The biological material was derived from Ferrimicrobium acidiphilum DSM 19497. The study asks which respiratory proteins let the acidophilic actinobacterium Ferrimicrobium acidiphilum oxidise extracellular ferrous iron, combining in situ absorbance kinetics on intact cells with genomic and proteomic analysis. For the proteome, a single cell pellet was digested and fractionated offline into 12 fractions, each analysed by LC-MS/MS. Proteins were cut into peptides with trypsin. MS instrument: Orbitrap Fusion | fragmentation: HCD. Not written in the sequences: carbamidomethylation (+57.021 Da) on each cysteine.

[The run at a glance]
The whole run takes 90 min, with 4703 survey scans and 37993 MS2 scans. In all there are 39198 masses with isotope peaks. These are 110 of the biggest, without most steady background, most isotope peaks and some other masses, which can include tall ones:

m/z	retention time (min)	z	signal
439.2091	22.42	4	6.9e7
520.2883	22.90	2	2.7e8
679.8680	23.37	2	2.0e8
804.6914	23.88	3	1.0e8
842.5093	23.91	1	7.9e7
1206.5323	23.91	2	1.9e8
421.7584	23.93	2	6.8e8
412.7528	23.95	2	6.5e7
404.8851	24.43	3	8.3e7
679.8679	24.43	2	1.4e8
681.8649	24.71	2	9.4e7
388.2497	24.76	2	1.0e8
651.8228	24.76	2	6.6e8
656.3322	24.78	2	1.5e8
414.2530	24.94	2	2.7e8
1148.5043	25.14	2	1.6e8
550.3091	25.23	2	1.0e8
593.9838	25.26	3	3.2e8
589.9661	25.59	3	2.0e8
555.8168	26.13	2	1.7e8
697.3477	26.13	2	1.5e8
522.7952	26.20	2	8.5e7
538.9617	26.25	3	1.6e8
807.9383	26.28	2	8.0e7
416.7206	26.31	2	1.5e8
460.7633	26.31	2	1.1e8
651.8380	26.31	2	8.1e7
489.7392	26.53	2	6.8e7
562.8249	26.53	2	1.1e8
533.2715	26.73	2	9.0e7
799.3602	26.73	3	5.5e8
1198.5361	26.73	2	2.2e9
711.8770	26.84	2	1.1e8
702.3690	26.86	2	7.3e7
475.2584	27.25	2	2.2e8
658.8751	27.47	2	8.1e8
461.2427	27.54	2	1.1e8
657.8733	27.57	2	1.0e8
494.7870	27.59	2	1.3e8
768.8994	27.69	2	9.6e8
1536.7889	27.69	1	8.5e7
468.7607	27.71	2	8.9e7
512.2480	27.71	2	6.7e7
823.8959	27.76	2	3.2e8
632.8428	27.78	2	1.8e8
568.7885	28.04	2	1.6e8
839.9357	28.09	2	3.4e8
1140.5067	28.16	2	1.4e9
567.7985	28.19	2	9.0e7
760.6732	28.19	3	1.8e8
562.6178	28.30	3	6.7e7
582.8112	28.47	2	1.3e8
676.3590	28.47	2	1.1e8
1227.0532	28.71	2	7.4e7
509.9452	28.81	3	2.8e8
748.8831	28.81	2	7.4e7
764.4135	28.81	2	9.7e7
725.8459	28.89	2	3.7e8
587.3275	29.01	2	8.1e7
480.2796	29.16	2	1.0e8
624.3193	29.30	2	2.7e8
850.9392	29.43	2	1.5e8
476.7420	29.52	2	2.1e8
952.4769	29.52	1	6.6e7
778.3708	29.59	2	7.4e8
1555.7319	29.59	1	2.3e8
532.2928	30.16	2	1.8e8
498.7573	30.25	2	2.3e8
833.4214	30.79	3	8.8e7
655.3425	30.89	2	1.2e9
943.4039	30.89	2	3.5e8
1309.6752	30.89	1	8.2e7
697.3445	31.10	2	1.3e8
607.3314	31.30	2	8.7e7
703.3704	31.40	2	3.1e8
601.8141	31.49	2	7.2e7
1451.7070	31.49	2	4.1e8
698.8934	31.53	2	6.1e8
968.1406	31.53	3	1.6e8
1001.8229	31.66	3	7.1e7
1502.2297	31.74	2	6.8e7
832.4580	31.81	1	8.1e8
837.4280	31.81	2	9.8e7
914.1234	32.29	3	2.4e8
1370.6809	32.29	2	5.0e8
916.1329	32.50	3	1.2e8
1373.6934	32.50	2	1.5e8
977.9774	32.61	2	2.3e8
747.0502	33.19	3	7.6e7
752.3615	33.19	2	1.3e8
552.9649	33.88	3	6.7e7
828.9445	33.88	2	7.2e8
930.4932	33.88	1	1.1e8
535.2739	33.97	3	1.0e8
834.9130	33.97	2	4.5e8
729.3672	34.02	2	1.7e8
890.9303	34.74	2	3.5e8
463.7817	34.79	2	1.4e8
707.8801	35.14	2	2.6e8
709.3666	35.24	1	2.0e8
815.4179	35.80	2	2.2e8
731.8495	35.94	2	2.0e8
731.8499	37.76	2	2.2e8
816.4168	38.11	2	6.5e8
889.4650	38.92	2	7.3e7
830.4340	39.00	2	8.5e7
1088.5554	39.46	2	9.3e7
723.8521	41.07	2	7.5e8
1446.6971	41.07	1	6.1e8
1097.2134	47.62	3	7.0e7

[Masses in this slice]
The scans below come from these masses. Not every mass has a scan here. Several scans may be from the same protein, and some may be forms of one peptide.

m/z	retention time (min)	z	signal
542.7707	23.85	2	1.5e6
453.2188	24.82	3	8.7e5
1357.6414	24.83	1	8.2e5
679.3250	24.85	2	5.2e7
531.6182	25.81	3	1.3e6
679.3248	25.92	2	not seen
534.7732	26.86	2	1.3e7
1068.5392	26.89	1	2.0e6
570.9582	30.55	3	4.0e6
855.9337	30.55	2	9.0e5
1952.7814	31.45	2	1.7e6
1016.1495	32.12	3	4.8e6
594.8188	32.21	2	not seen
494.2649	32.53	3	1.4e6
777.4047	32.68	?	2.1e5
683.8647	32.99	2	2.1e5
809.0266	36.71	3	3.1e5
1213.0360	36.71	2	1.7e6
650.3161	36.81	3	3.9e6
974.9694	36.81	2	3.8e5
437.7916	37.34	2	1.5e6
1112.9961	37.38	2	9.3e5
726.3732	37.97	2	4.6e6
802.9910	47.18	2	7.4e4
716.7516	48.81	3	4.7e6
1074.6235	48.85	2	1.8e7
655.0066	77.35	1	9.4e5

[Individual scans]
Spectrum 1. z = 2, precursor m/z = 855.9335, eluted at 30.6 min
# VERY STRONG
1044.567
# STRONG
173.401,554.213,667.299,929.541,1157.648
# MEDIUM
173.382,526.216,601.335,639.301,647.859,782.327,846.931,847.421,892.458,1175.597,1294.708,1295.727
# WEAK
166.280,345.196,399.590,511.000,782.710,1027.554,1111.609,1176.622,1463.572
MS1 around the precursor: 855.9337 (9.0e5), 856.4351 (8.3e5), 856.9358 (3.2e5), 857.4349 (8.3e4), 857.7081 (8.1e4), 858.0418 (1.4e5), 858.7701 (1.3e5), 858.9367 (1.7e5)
Plausible peptides:
1. AGCQHLN[+0.9840]GTQ[+0.9840]ALALVR (0.90)
Protein: Putative transcriptional regulator YvhJ (yvhJ, A0A0D8FXJ1)
Fragment assignments:
y9	929.541
y10	1044.567
y11	1157.648
y12	1294.708
y12++	647.859
b5	554.213
b6	667.299
b7	782.327
b10-H2O++	526.216
a6	639.301
precursor-H2O++	846.931
precursor-NH3++	847.421

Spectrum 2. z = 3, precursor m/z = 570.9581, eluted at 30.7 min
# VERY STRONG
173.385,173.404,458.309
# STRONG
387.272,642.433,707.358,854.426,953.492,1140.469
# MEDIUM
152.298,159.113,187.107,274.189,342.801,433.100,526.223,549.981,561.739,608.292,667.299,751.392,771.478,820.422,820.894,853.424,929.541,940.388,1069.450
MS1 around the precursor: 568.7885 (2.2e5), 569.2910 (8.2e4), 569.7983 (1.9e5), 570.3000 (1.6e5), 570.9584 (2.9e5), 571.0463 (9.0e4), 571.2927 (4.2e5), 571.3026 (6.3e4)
Plausible peptides:
1. AGCQHLN[+0.9840]GTQ[+0.9840]ALALVR (0.95)
Protein: Putative transcriptional regulator YvhJ (yvhJ, A0A0D8FXJ1)
Fragment assignments:
y2	274.189
y3	387.272
y4	458.309
y6	642.433
y7	771.478
y9	929.541
y15++	820.422
b6	667.299
b9	940.388
b10	1069.450
b11	1140.469
b10-H2O++	526.223
b11-H2O++	561.739

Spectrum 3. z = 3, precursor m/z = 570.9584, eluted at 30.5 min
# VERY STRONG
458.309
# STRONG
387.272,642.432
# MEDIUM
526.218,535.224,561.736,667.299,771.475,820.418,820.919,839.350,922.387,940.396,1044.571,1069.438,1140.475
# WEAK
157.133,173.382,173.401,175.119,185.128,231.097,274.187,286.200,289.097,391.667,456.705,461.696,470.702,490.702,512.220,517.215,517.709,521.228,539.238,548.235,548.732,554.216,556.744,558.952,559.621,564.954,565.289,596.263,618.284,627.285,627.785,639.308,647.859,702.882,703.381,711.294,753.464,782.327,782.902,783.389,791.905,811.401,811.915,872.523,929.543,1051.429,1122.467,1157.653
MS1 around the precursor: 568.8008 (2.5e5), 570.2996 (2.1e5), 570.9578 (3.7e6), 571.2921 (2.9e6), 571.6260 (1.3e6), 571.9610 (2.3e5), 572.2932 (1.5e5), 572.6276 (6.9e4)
The same precursor as scan 2 and at about the same time. Shared peaks include scan 2's b11, y2, y3, y4, y6, y7, y9 and y15++.
Plausible peptides:
1. AGCQHLN[+0.9840]GTQ[+0.9840]ALALVR (0.99)
Protein: Putative transcriptional regulator YvhJ (yvhJ, A0A0D8FXJ1)
Fragment assignments:
y1	175.119
y2	274.187
y3	387.272
y4	458.309
y5++	286.200
y6	642.432
y7	771.475
y8	872.523
y9	929.543
y10	1044.571
y11	1157.653
y12++	647.859
y14++	791.905
y15++	820.418
b3	289.097
b5	554.216
b6	667.299
b7	782.327
b7++	391.667
b8	839.350
b9	940.396
b9++	470.702
b10	1069.438
b10++	535.224
b11	1140.475
b12++	627.285
y13-H2O++	702.882
y13-NH3++	703.381
y14-H2O++	782.902
y14-NH3++	783.389
b9-H2O	922.387
b9-H2O++	461.696
b10-H2O	1051.429
b10-H2O++	526.218
b11-H2O	1122.467
b11-H2O++	561.736
b12-H2O++	618.284
a6	639.308
precursor-H2O+++	564.954
precursor-NH3+++	565.289
internal AL-CO	157.133
internal AL	185.128
internal TQ[+0.9840]	231.097
internal CQHL	539.238
b12++ iso1	627.785
y15++ iso1	820.919

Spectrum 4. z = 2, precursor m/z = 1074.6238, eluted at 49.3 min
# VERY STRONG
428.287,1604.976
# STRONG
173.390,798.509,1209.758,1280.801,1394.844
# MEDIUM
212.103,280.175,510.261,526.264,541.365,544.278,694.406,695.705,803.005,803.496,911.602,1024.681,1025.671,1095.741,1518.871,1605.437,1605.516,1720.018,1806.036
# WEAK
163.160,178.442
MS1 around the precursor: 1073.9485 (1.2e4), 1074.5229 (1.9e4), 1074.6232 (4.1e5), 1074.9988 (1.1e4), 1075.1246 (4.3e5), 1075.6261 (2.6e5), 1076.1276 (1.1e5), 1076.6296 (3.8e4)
Plausible peptides:
1. ASALSNPINANALLGSILPALK (0.90)
Protein: Putative transcriptional regulator YvhJ (yvhJ, A0A0D8FXJ1)
Fragment assignments:
y4	428.287
y5	541.365
y8	798.509
y9	911.602
y10	1024.681
y12	1209.758
y13	1280.801
y14	1394.844
y16	1604.976
y16++	803.005
y18	1806.036
b6	544.278
b3-H2O	212.103
b6-H2O	526.264

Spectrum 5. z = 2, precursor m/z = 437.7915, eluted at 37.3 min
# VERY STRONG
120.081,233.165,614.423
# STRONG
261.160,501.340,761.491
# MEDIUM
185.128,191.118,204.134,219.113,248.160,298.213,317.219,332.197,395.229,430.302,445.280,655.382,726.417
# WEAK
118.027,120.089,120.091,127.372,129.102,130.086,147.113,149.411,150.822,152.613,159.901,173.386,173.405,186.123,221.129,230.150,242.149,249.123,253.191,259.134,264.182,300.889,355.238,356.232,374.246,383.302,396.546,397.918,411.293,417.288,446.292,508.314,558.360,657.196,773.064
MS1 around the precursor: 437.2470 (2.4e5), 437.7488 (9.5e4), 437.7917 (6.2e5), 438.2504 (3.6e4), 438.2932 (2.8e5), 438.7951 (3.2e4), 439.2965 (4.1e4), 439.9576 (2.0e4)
Plausible peptides:
1. IFIALLGK (0.99)
Protein: HhH-GPD superfamily base excision DNA repair protein (FEAC_01130, A0A0D8FY85)
Fragment assignments:
y1	147.113
y2	204.134
y3	317.219
y4	430.302
y5	501.340
y6	614.423
y7	761.491
b2	261.160
b3	374.246
b4	445.280
b5	558.360
y1-H2O	129.102
y1-NH3	130.086
y2-H2O	186.123
b3-H2O	356.232
a2	233.165
a4	417.288
internal IA	185.128
internal IAL	298.213
internal FIA	332.197
imm(F)	120.081

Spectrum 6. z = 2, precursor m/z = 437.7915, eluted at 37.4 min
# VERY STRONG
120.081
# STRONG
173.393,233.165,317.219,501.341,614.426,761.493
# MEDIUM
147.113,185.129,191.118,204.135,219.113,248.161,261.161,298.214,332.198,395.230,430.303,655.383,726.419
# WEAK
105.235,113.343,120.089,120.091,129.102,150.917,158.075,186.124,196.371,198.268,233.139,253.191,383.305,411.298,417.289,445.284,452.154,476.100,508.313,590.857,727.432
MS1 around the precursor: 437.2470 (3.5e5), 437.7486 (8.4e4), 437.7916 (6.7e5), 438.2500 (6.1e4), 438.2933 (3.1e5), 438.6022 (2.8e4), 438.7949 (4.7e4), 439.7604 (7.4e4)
Same precursor as scan 5 and at about the same time. Recurring here: that scan's b4, y1, y2, y3, y4, y5, y6 and y7.
Plausible peptides:
1. IFIALLGK (0.99)
Protein: HhH-GPD superfamily base excision DNA repair protein (FEAC_01130, A0A0D8FY85)
Fragment assignments:
y1	147.113
y2	204.135
y3	317.219
y4	430.303
y5	501.341
y6	614.426
y7	761.493
b2	261.161
b4	445.284
y1-H2O	129.102
y2-H2O	186.124
a2	233.165
a4	417.289
internal IA	185.129
internal IAL	298.214
internal FIA	332.198
internal IALL	411.298
imm(F)	120.081

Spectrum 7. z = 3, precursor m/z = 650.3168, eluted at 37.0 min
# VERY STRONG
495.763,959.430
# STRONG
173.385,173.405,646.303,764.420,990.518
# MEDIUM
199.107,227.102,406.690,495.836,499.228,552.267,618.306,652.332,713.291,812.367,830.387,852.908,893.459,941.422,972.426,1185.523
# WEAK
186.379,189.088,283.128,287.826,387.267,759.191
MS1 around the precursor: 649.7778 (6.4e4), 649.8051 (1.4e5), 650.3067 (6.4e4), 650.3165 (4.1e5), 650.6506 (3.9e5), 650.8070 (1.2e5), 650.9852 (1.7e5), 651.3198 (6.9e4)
Plausible peptides:
1. FVDHFPSEPELVEEFK (0.90)
Protein: HTH-type transcriptional repressor PhnF (phnF, A0A0D8FZ03)
Fragment assignments:
y4	552.267
y6	764.420
y7	893.459
y8	990.518
y8++	495.763
y11++	652.332
b4	499.228
b5	646.303
b7	830.387
b8	959.430
b10	1185.523
b7-H2O	812.367
b7-H2O++	406.690
b8-H2O	941.422
a5	618.306
internal EP-CO	199.107
internal EP	227.102

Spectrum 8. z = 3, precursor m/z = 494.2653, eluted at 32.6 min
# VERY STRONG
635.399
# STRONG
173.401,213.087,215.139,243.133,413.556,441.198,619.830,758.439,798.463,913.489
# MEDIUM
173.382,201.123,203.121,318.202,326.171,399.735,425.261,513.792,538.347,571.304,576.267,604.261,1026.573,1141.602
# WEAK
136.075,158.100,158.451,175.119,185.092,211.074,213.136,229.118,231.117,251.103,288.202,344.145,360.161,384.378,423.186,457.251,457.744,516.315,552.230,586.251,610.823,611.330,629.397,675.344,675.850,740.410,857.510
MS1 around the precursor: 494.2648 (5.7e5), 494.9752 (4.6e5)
Plausible peptides:
1. IEPDLDYPIHLR (0.99)
Protein: Protease 2 (ptrB, A0A0D8FYJ7)
Fragment assignments:
y1	175.119
y2	288.202
y3	425.261
y3++	213.136
y4	538.347
y5	635.399
y5++	318.202
y6	798.463
y6++	399.735
y7	913.489
y7++	457.251
y8	1026.573
y8++	513.792
y9	1141.602
y9++	571.304
y10++	619.830
y10+++	413.556
b2	243.133
y10-H2O++	610.823
y11-H2O++	675.344
a2	215.139
internal PD-CO	185.092
internal DL-CO	201.123
internal PD	213.087
internal DL	229.118
internal PDL	326.171
internal DLD	344.145
internal PDLD	441.198
internal PDLDY	604.261
imm(Y)	136.075
y10-H2O++ iso1	611.330
y11-H2O++ iso1	675.850
Looks chimeric with: MVEIVERL, charge 2, m/z 494.78; its peaks: b2 231.117, b3 360.161, y4 516.315, y5 629.397, y6 758.439, y7 857.510

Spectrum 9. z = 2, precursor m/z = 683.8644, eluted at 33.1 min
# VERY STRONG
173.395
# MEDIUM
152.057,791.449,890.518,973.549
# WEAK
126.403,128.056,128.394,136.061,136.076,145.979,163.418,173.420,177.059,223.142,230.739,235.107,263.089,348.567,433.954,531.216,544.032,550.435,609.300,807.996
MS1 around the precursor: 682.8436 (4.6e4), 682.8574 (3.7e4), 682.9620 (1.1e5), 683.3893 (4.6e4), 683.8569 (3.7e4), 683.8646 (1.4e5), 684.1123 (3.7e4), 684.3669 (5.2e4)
Plausible peptides:
1. IGHLVDGVVTIDE (0.85)
Protein: Protease 2 (ptrB, A0A0D8FYJ7)
Fragment assignments:
y2	263.089
b8	791.449
b9	890.518
b10-H2O	973.549

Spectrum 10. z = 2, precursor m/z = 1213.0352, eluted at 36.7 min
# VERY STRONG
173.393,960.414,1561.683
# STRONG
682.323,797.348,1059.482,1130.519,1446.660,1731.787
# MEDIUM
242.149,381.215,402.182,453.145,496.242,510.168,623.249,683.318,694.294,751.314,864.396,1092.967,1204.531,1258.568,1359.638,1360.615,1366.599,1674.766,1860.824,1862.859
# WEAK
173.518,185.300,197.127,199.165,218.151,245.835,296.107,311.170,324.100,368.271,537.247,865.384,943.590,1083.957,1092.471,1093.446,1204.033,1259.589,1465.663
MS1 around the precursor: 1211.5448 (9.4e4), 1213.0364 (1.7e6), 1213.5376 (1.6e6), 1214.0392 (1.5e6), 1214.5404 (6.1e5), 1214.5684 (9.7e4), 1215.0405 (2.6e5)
Plausible peptides:
1. LQCYEGIDSTQAVYDWDYAK (0.99)
Protein: AAA domain (Dynein-like subfamily) (FEAC_06370, A0A0D8FW56)
Fragment assignments:
y2	218.151
y3	381.215
y4	496.242
y5	682.323
y6	797.348
y7	960.414
y8	1059.482
y9	1130.519
y10	1258.568
y11	1359.638
y12	1446.660
y13	1561.683
y14	1674.766
y15	1731.787
y16	1860.824
y18++	1092.471
b2	242.149
b3	402.182
b5	694.294
b6	751.314
b7	864.396
b12	1366.599
b13	1465.663
y18-NH3++	1083.957
precursor-H2O++	1204.033
precursor-NH3++	1204.531
internal CY-CO	296.107
internal CY	324.100
internal CYE	453.145
internal CYEG	510.168
y18++ iso1	1092.967

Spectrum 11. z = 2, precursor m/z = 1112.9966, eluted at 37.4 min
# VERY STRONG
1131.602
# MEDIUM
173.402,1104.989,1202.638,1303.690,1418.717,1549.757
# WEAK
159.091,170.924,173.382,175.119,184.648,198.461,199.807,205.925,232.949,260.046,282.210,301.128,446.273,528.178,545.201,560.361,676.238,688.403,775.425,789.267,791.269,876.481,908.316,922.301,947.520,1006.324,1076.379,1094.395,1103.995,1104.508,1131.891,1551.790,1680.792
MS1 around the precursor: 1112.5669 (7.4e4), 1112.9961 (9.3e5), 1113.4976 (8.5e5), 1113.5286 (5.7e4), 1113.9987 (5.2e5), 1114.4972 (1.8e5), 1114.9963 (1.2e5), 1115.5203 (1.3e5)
Plausible peptides:
1. WNDEMMDTAPSATSELSALR (0.99)
Protein: Uncharacterized protein (FEAC_10390, A0A0D8FVY0)
Fragment assignments:
y1	175.119
y4	446.273
y6	688.403
y7	775.425
y8	876.481
y9	947.520
y11	1131.602
y12	1202.638
y13	1303.690
y14	1418.717
y15	1549.757
y16	1680.792
b2	301.128
b4	545.201
b5	676.238
b7	922.301
b9	1094.395
b4-NH3	528.178
b6-H2O	789.267
b8-NH3	1006.324
b9-H2O	1076.379
precursor-H2O++	1103.995
imm(W)	159.091

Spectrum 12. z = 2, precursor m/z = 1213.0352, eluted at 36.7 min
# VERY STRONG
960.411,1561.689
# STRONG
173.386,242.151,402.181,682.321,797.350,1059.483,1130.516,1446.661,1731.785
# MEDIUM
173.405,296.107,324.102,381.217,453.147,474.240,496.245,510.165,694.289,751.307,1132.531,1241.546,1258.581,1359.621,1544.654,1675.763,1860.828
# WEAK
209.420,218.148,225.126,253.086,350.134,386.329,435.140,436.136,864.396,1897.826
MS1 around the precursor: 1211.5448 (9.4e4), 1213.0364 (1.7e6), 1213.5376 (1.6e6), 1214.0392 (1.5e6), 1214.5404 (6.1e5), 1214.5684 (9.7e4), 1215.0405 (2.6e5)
Same precursor as scan 10 and at about the same time. Shared peaks include scan 10's y8, y9, y10, y11, y12, y13, y15 and y16.
Plausible peptides:
1. LQCYEGIDSTQAVYDWDYAK (0.99)
Protein: AAA domain (Dynein-like subfamily) (FEAC_06370, A0A0D8FW56)
Fragment assignments:
y2	218.148
y3	381.217
y4	496.245
y5	682.321
y6	797.350
y7	960.411
y8	1059.483
y9	1130.516
y10	1258.581
y11	1359.621
y12	1446.661
y13	1561.689
y15	1731.785
y16	1860.828
b2	242.151
b3	402.181
b5	694.289
b6	751.307
b7	864.396
y10-NH3	1241.546
y13-NH3	1544.654
b2-NH3	225.126
internal CY-CO	296.107
internal CY	324.102
internal YEG	350.134
internal CYE	453.147
internal CYEG	510.165

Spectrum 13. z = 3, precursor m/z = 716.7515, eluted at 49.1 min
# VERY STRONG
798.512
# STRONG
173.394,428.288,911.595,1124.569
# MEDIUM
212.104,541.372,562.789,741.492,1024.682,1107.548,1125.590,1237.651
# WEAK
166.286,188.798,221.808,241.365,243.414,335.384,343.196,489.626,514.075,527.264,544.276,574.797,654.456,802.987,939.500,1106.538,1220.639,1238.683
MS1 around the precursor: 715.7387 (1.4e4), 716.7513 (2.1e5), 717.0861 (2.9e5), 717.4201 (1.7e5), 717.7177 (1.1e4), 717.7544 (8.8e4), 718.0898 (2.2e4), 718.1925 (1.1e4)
Same neutral mass as scan 4, in a different charge state and at about the same time. The peaks in common include that scan's b6, y4, y5, y8, y9, y10 and y16++.
Plausible peptides:
1. ASALSNPINANALLGSILPALK (0.90)
Protein: Putative transcriptional regulator YvhJ (yvhJ, A0A0D8FXJ1)
Fragment assignments:
y4	428.288
y5	541.372
y6	654.456
y7	741.492
y8	798.512
y9	911.595
y10	1024.682
y16++	802.987
b4	343.196
b6	544.276
b10	939.500
b12	1124.569
b13	1237.651
b3-H2O	212.104
b12-NH3	1107.548
b13-NH3	1220.639

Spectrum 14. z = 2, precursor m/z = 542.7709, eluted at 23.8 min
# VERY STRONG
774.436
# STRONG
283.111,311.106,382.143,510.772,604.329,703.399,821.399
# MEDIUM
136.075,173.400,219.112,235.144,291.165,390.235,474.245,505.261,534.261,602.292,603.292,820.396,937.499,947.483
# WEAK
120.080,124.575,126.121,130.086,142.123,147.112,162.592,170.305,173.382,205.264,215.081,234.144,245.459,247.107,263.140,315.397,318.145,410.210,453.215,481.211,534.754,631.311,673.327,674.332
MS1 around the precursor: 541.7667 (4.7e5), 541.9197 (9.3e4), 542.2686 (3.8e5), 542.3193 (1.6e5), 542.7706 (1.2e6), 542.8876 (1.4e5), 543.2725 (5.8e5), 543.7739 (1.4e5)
Plausible peptides:
1. M[+15.9949]YAVVDVGSK (0.99)
Protein: Large ribosomal subunit protein bL21 (rplU, A0A0D8FXW6)
Fragment assignments:
y1	147.112
y2	234.144
y3	291.165
y4	390.235
y5	505.261
y6	604.329
y7	703.399
y8	774.436
y9	937.499
b2	311.106
b3	382.143
b4	481.211
y1-NH3	130.086
b2-CH4SO	247.107
b3-CH4SO	318.145
b6-CH4SO	631.311
a2	283.111
a4	453.215
precursor-CH4SO++	510.772
precursor-NH3++	534.261
imm(Y)	136.075

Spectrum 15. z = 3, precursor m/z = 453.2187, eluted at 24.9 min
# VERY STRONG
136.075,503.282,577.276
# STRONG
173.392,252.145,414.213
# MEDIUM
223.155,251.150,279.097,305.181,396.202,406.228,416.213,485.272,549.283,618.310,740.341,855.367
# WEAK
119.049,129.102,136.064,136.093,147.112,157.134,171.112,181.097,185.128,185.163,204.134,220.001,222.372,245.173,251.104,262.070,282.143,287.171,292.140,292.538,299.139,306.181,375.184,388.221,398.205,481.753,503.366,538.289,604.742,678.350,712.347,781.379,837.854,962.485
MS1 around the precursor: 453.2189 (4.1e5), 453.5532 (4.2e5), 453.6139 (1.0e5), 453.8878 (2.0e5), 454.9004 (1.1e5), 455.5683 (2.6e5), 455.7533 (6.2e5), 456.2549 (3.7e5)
Plausible peptides:
1. HLYYYDPTTGK (0.99)
Protein: Putative transcriptional regulator YvhJ (yvhJ, A0A0D8FXJ1)
Fragment assignments:
y1	147.112
y2	204.134
y3	305.181
y4	406.228
y5	503.282
y5++	252.145
y6	618.310
y7	781.379
b2	251.150
b3	414.213
b4	577.276
b5	740.341
b6	855.367
y1-H2O	129.102
y3-H2O	287.171
y4-H2O	388.221
y5-H2O	485.272
b3-H2O	396.202
a2	223.155
a4	549.283
a5	712.347
internal YD-CO	251.104
internal YD	279.097
imm(Y)	136.075

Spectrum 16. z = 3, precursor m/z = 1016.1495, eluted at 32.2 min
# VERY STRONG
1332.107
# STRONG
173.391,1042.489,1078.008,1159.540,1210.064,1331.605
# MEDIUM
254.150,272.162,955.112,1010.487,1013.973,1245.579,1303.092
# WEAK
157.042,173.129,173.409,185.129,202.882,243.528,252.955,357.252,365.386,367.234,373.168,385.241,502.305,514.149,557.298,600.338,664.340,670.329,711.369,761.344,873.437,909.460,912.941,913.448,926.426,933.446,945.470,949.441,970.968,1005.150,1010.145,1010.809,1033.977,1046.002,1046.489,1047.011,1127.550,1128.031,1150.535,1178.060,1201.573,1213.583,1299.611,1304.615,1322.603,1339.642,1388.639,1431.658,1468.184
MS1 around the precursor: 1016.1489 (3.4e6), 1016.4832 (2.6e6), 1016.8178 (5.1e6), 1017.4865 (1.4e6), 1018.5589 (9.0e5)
Plausible peptides:
1. IASIGN[+0.9840]ATYAGSDSEAVVSYRPGDLAM[+15.9949]GEK (0.85)
Protein: Putative transcriptional regulator YvhJ (yvhJ, A0A0D8FXJ1)
Fragment assignments:
y6	664.340
y9	933.446
y12	1339.642
y12++	670.329
y17++	912.941
y19++	1013.973
y20++	1042.489
y21++	1078.008
y22++	1159.540
y23++	1210.064
y24++	1245.579
y25++	1303.092
y26++	1331.605
y28++	1431.658
b2	185.129
b3	272.162
b4	385.241
b6	557.298
y6-CH4SO	600.338
y7-H2O	761.344
y12-NH3	1322.603
y20-NH3++	1033.977
y21-CH4SO++	1046.002
y22-H2O++	1150.535
y23-CH4SO++	1178.060
y24-CH4SO++	1213.583
y26-CH4SO++	1299.611
b3-H2O	254.150
b4-H2O	367.234
b8-H2O	711.369
b10-H2O	945.470
a4	357.252
precursor-H2O+++	1010.145
precursor-NH3+++	1010.487
y17++ iso1	913.448
y26++ iso1	1332.107

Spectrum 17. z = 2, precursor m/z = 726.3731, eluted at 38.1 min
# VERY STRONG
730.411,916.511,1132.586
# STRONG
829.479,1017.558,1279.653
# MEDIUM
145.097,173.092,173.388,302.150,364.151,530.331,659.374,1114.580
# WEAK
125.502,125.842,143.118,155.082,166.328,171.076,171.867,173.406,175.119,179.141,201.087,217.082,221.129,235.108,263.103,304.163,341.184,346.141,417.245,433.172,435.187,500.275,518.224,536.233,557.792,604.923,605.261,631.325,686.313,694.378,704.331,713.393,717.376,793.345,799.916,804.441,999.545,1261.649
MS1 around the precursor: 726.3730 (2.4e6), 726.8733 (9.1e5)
Plausible peptides:
1. ATFDTSVAELIER (0.99)
Protein: RNA polymerase-associated protein RapA (rapA, A0A0D8FVN3)
Fragment assignments:
y1	175.119
y2	304.163
y3	417.245
y4	530.331
y5	659.374
y6	730.411
y7	829.479
y8	916.511
y9	1017.558
y10	1132.586
y11	1279.653
b2	173.092
b4	435.187
b5	536.233
y9-H2O	999.545
y9-H2O++	500.275
y10-H2O	1114.580
y10-H2O++	557.792
y11-H2O	1261.649
y11-H2O++	631.325
b2-H2O	155.082
b3-H2O	302.150
b5-H2O	518.224
b6-H2O	605.261
b7-H2O	704.331
a2	145.097
internal AE	201.087
internal DT	217.082
internal FD-CO	235.108
internal FD	263.103
internal TFD-H2O	346.141
internal TFD	364.151

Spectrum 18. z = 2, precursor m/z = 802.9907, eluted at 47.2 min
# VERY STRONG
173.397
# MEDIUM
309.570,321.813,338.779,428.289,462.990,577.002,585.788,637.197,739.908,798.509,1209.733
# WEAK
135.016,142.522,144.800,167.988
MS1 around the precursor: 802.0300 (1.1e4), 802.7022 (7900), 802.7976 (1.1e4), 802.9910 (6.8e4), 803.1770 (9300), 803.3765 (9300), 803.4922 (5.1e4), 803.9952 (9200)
Against scan 4, the neutral mass is about 543.27 Da lighter. The peaks in common include scan 4's y4, y8 and y12.
Plausible peptides:
1. PINANALLGSILPALK (0.60)
Protein: Putative transcriptional regulator YvhJ (yvhJ, A0A0D8FXJ1), if the peptide is right
Fragment assignments:
y4	428.289
y8	798.509
y12	1209.733

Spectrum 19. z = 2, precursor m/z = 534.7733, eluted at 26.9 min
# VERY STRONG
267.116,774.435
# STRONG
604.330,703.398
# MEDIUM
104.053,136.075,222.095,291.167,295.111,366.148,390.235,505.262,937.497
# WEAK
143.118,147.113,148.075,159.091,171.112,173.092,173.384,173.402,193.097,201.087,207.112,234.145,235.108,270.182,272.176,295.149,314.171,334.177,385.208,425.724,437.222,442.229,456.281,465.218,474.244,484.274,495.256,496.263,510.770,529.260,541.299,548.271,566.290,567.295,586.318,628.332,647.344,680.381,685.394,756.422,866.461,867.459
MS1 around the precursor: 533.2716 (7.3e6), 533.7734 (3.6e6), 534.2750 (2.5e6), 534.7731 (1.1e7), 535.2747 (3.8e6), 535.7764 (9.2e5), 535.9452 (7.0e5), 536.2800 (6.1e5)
Relative to scan 14, the neutral mass is about 16.00 Da lighter. The peaks in common include that scan's y2, y3, y4, y5, y6, y7, y8 and y9. Shifted by that mass: that scan's b2 to 295.111, b3 to 366.148, b4 to 465.218.
Plausible peptides:
1. MYAVVDVGSK (0.99)
Protein: Large ribosomal subunit protein bL21 (rplU, A0A0D8FXW6)
Fragment assignments:
y1	147.113
y2	234.145
y3	291.167
y4	390.235
y5	505.262
y6	604.330
y7	703.398
y8	774.435
y9	937.497
b2	295.111
b3	366.148
b4	465.218
y6-H2O	586.318
y7-H2O	685.394
y8-H2O	756.422
a2	267.116
a4	437.222
internal AV-CO	143.118
internal AV	171.112
internal YA-CO	207.112
internal YA	235.108
internal AVV	270.182
internal VVD	314.171
internal YAV	334.177
internal AVVD	385.208
imm(M)	104.053
imm(Y)	136.075

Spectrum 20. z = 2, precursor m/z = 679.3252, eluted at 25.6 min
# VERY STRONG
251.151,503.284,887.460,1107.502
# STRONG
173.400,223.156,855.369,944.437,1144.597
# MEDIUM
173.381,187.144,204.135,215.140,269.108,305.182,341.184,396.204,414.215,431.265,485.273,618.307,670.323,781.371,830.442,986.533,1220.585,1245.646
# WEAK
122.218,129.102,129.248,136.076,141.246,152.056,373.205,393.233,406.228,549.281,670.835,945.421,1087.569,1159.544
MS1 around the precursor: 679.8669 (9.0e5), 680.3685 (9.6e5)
Same neutral mass as scan 15, in a different charge state. Shared peaks include scan 15's b3, b6, y2, y3, y4, y5, y6 and y7.
Plausible peptides:
1. HLYYYDPTTGK (0.99)
Protein: Putative transcriptional regulator YvhJ (yvhJ, A0A0D8FXJ1)
Fragment assignments:
y2	204.135
y3	305.182
y4	406.228
y5	503.284
y6	618.307
y7	781.371
y8	944.437
y9	1107.502
y10	1220.585
b2	251.151
b3	414.215
b6	855.369
y1-H2O	129.102
y5-H2O	485.273
b3-H2O	396.204
a2	223.156
precursor-H2O++	670.323
imm(Y)	136.076

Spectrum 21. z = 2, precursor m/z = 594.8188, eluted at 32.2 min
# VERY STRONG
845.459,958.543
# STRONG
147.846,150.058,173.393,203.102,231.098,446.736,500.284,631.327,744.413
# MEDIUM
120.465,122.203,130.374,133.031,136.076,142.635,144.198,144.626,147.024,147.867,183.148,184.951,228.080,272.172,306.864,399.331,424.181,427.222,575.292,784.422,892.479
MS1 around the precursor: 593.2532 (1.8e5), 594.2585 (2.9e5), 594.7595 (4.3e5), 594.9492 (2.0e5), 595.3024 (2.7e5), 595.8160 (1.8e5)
Plausible peptides:
1. TELTLMVEPR (0.99)
Protein: RNA polymerase-associated protein RapA (rapA, A0A0D8FVN3)
Fragment assignments:
y2	272.172
y4	500.284
y5	631.327
y6	744.413
y7	845.459
y8	958.543
b2	231.098
b4-H2O	427.222
a2	203.102

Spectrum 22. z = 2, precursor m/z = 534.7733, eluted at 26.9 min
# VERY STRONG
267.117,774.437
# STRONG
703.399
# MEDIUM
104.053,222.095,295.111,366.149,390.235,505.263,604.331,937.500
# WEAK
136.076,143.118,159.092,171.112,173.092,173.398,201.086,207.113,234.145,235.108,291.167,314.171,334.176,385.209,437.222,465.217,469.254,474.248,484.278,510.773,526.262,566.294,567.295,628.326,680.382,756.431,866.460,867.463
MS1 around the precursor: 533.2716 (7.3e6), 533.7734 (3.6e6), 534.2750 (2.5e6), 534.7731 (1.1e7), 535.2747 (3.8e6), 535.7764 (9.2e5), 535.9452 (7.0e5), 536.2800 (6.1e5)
The same precursor as scan 19 and at about the same time. The peaks in common include that scan's y2, y3, y4, y5, y6, y7, y8 and y9.
Plausible peptides:
1. MYAVVDVGSK (0.99)
Protein: Large ribosomal subunit protein bL21 (rplU, A0A0D8FXW6)
Fragment assignments:
y2	234.145
y3	291.167
y4	390.235
y5	505.263
y6	604.331
y7	703.399
y8	774.437
y9	937.500
y9++	469.254
b2	295.111
b3	366.149
b4	465.217
y8-H2O	756.431
a2	267.117
a4	437.222
precursor-NH3++	526.262
internal AV-CO	143.118
internal AV	171.112
internal YA-CO	207.113
internal YA	235.108
internal VVD	314.171
internal YAV	334.176
internal AVVD	385.209
imm(M)	104.053
imm(Y)	136.076

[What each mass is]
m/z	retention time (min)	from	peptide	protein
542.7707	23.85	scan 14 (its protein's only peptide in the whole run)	M[+15.9949]YAVVDVGSK	rplU (rests on one peptide)
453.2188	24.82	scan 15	HLYYYDPTTGK	yvhJ
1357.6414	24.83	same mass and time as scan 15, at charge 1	HLYYYDPTTGK	yvhJ
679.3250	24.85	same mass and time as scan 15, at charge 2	HLYYYDPTTGK	yvhJ
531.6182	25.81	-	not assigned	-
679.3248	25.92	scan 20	HLYYYDPTTGK	yvhJ
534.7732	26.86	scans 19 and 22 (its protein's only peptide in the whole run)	MYAVVDVGSK	rplU (rests on one peptide)
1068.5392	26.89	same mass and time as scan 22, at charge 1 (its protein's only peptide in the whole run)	MYAVVDVGSK	rplU (rests on one peptide)
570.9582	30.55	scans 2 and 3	AGCQHLN[+0.9840]GTQ[+0.9840]ALALVR	yvhJ
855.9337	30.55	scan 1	AGCQHLN[+0.9840]GTQ[+0.9840]ALALVR	yvhJ
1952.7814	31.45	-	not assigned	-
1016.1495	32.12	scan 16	IASIGN[+0.9840]ATYAGSDSEAVVSYRPGDLAM[+15.9949]GEK	yvhJ
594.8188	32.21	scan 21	TELTLMVEPR	rapA
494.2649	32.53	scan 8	IEPDLDYPIHLR	ptrB
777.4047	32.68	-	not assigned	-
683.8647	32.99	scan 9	IGHLVDGVVTIDE	ptrB
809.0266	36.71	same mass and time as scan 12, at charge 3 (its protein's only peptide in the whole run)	LQCYEGIDSTQAVYDWDYAK	AAA domain (Dynein-like subfamily) (A0A0D8FW56) (rests on one peptide)
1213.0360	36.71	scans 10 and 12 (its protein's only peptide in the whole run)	LQCYEGIDSTQAVYDWDYAK	AAA domain (Dynein-like subfamily) (A0A0D8FW56) (rests on one peptide)
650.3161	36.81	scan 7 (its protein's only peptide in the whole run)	FVDHFPSEPELVEEFK	phnF (rests on one peptide)
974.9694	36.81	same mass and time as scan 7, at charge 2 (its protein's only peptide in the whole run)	FVDHFPSEPELVEEFK	phnF (rests on one peptide)
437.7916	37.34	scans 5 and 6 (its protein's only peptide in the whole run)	IFIALLGK	HhH-GPD superfamily base excision DNA repair protein (A0A0D8FY85) (rests on one peptide)
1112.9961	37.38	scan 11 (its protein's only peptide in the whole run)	WNDEMMDTAPSATSELSALR	Uncharacterized protein (A0A0D8FVY0) (rests on one peptide)
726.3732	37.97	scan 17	ATFDTSVAELIER	rapA
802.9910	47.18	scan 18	PINANALLGSILPALK (uncertain)	yvhJ, if the peptide is right
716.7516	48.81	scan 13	ASALSNPINANALLGSILPALK	yvhJ
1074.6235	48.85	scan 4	ASALSNPINANALLGSILPALK	yvhJ
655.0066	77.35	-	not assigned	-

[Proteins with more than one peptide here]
- Scans 1, 2, 3, 4, 13, 15, 16 and 20: 4 peptides of Putative transcriptional regulator YvhJ (yvhJ, A0A0D8FXJ1). These scans cover residues 218-233, 236-246, 274-295 and 408-437 of its 530 residues. Scan 18 may belong here too.
- Scans 8 and 9: 2 peptides of Protease 2 (ptrB, A0A0D8FYJ7). These scans cover residues 127-138 and 192-204 of its 718 residues.
- Scans 17 and 21: 2 peptides of RNA polymerase-associated protein RapA (rapA, A0A0D8FVN3). These scans cover residues 843-855 and 1096-1105 of its 1333 residues.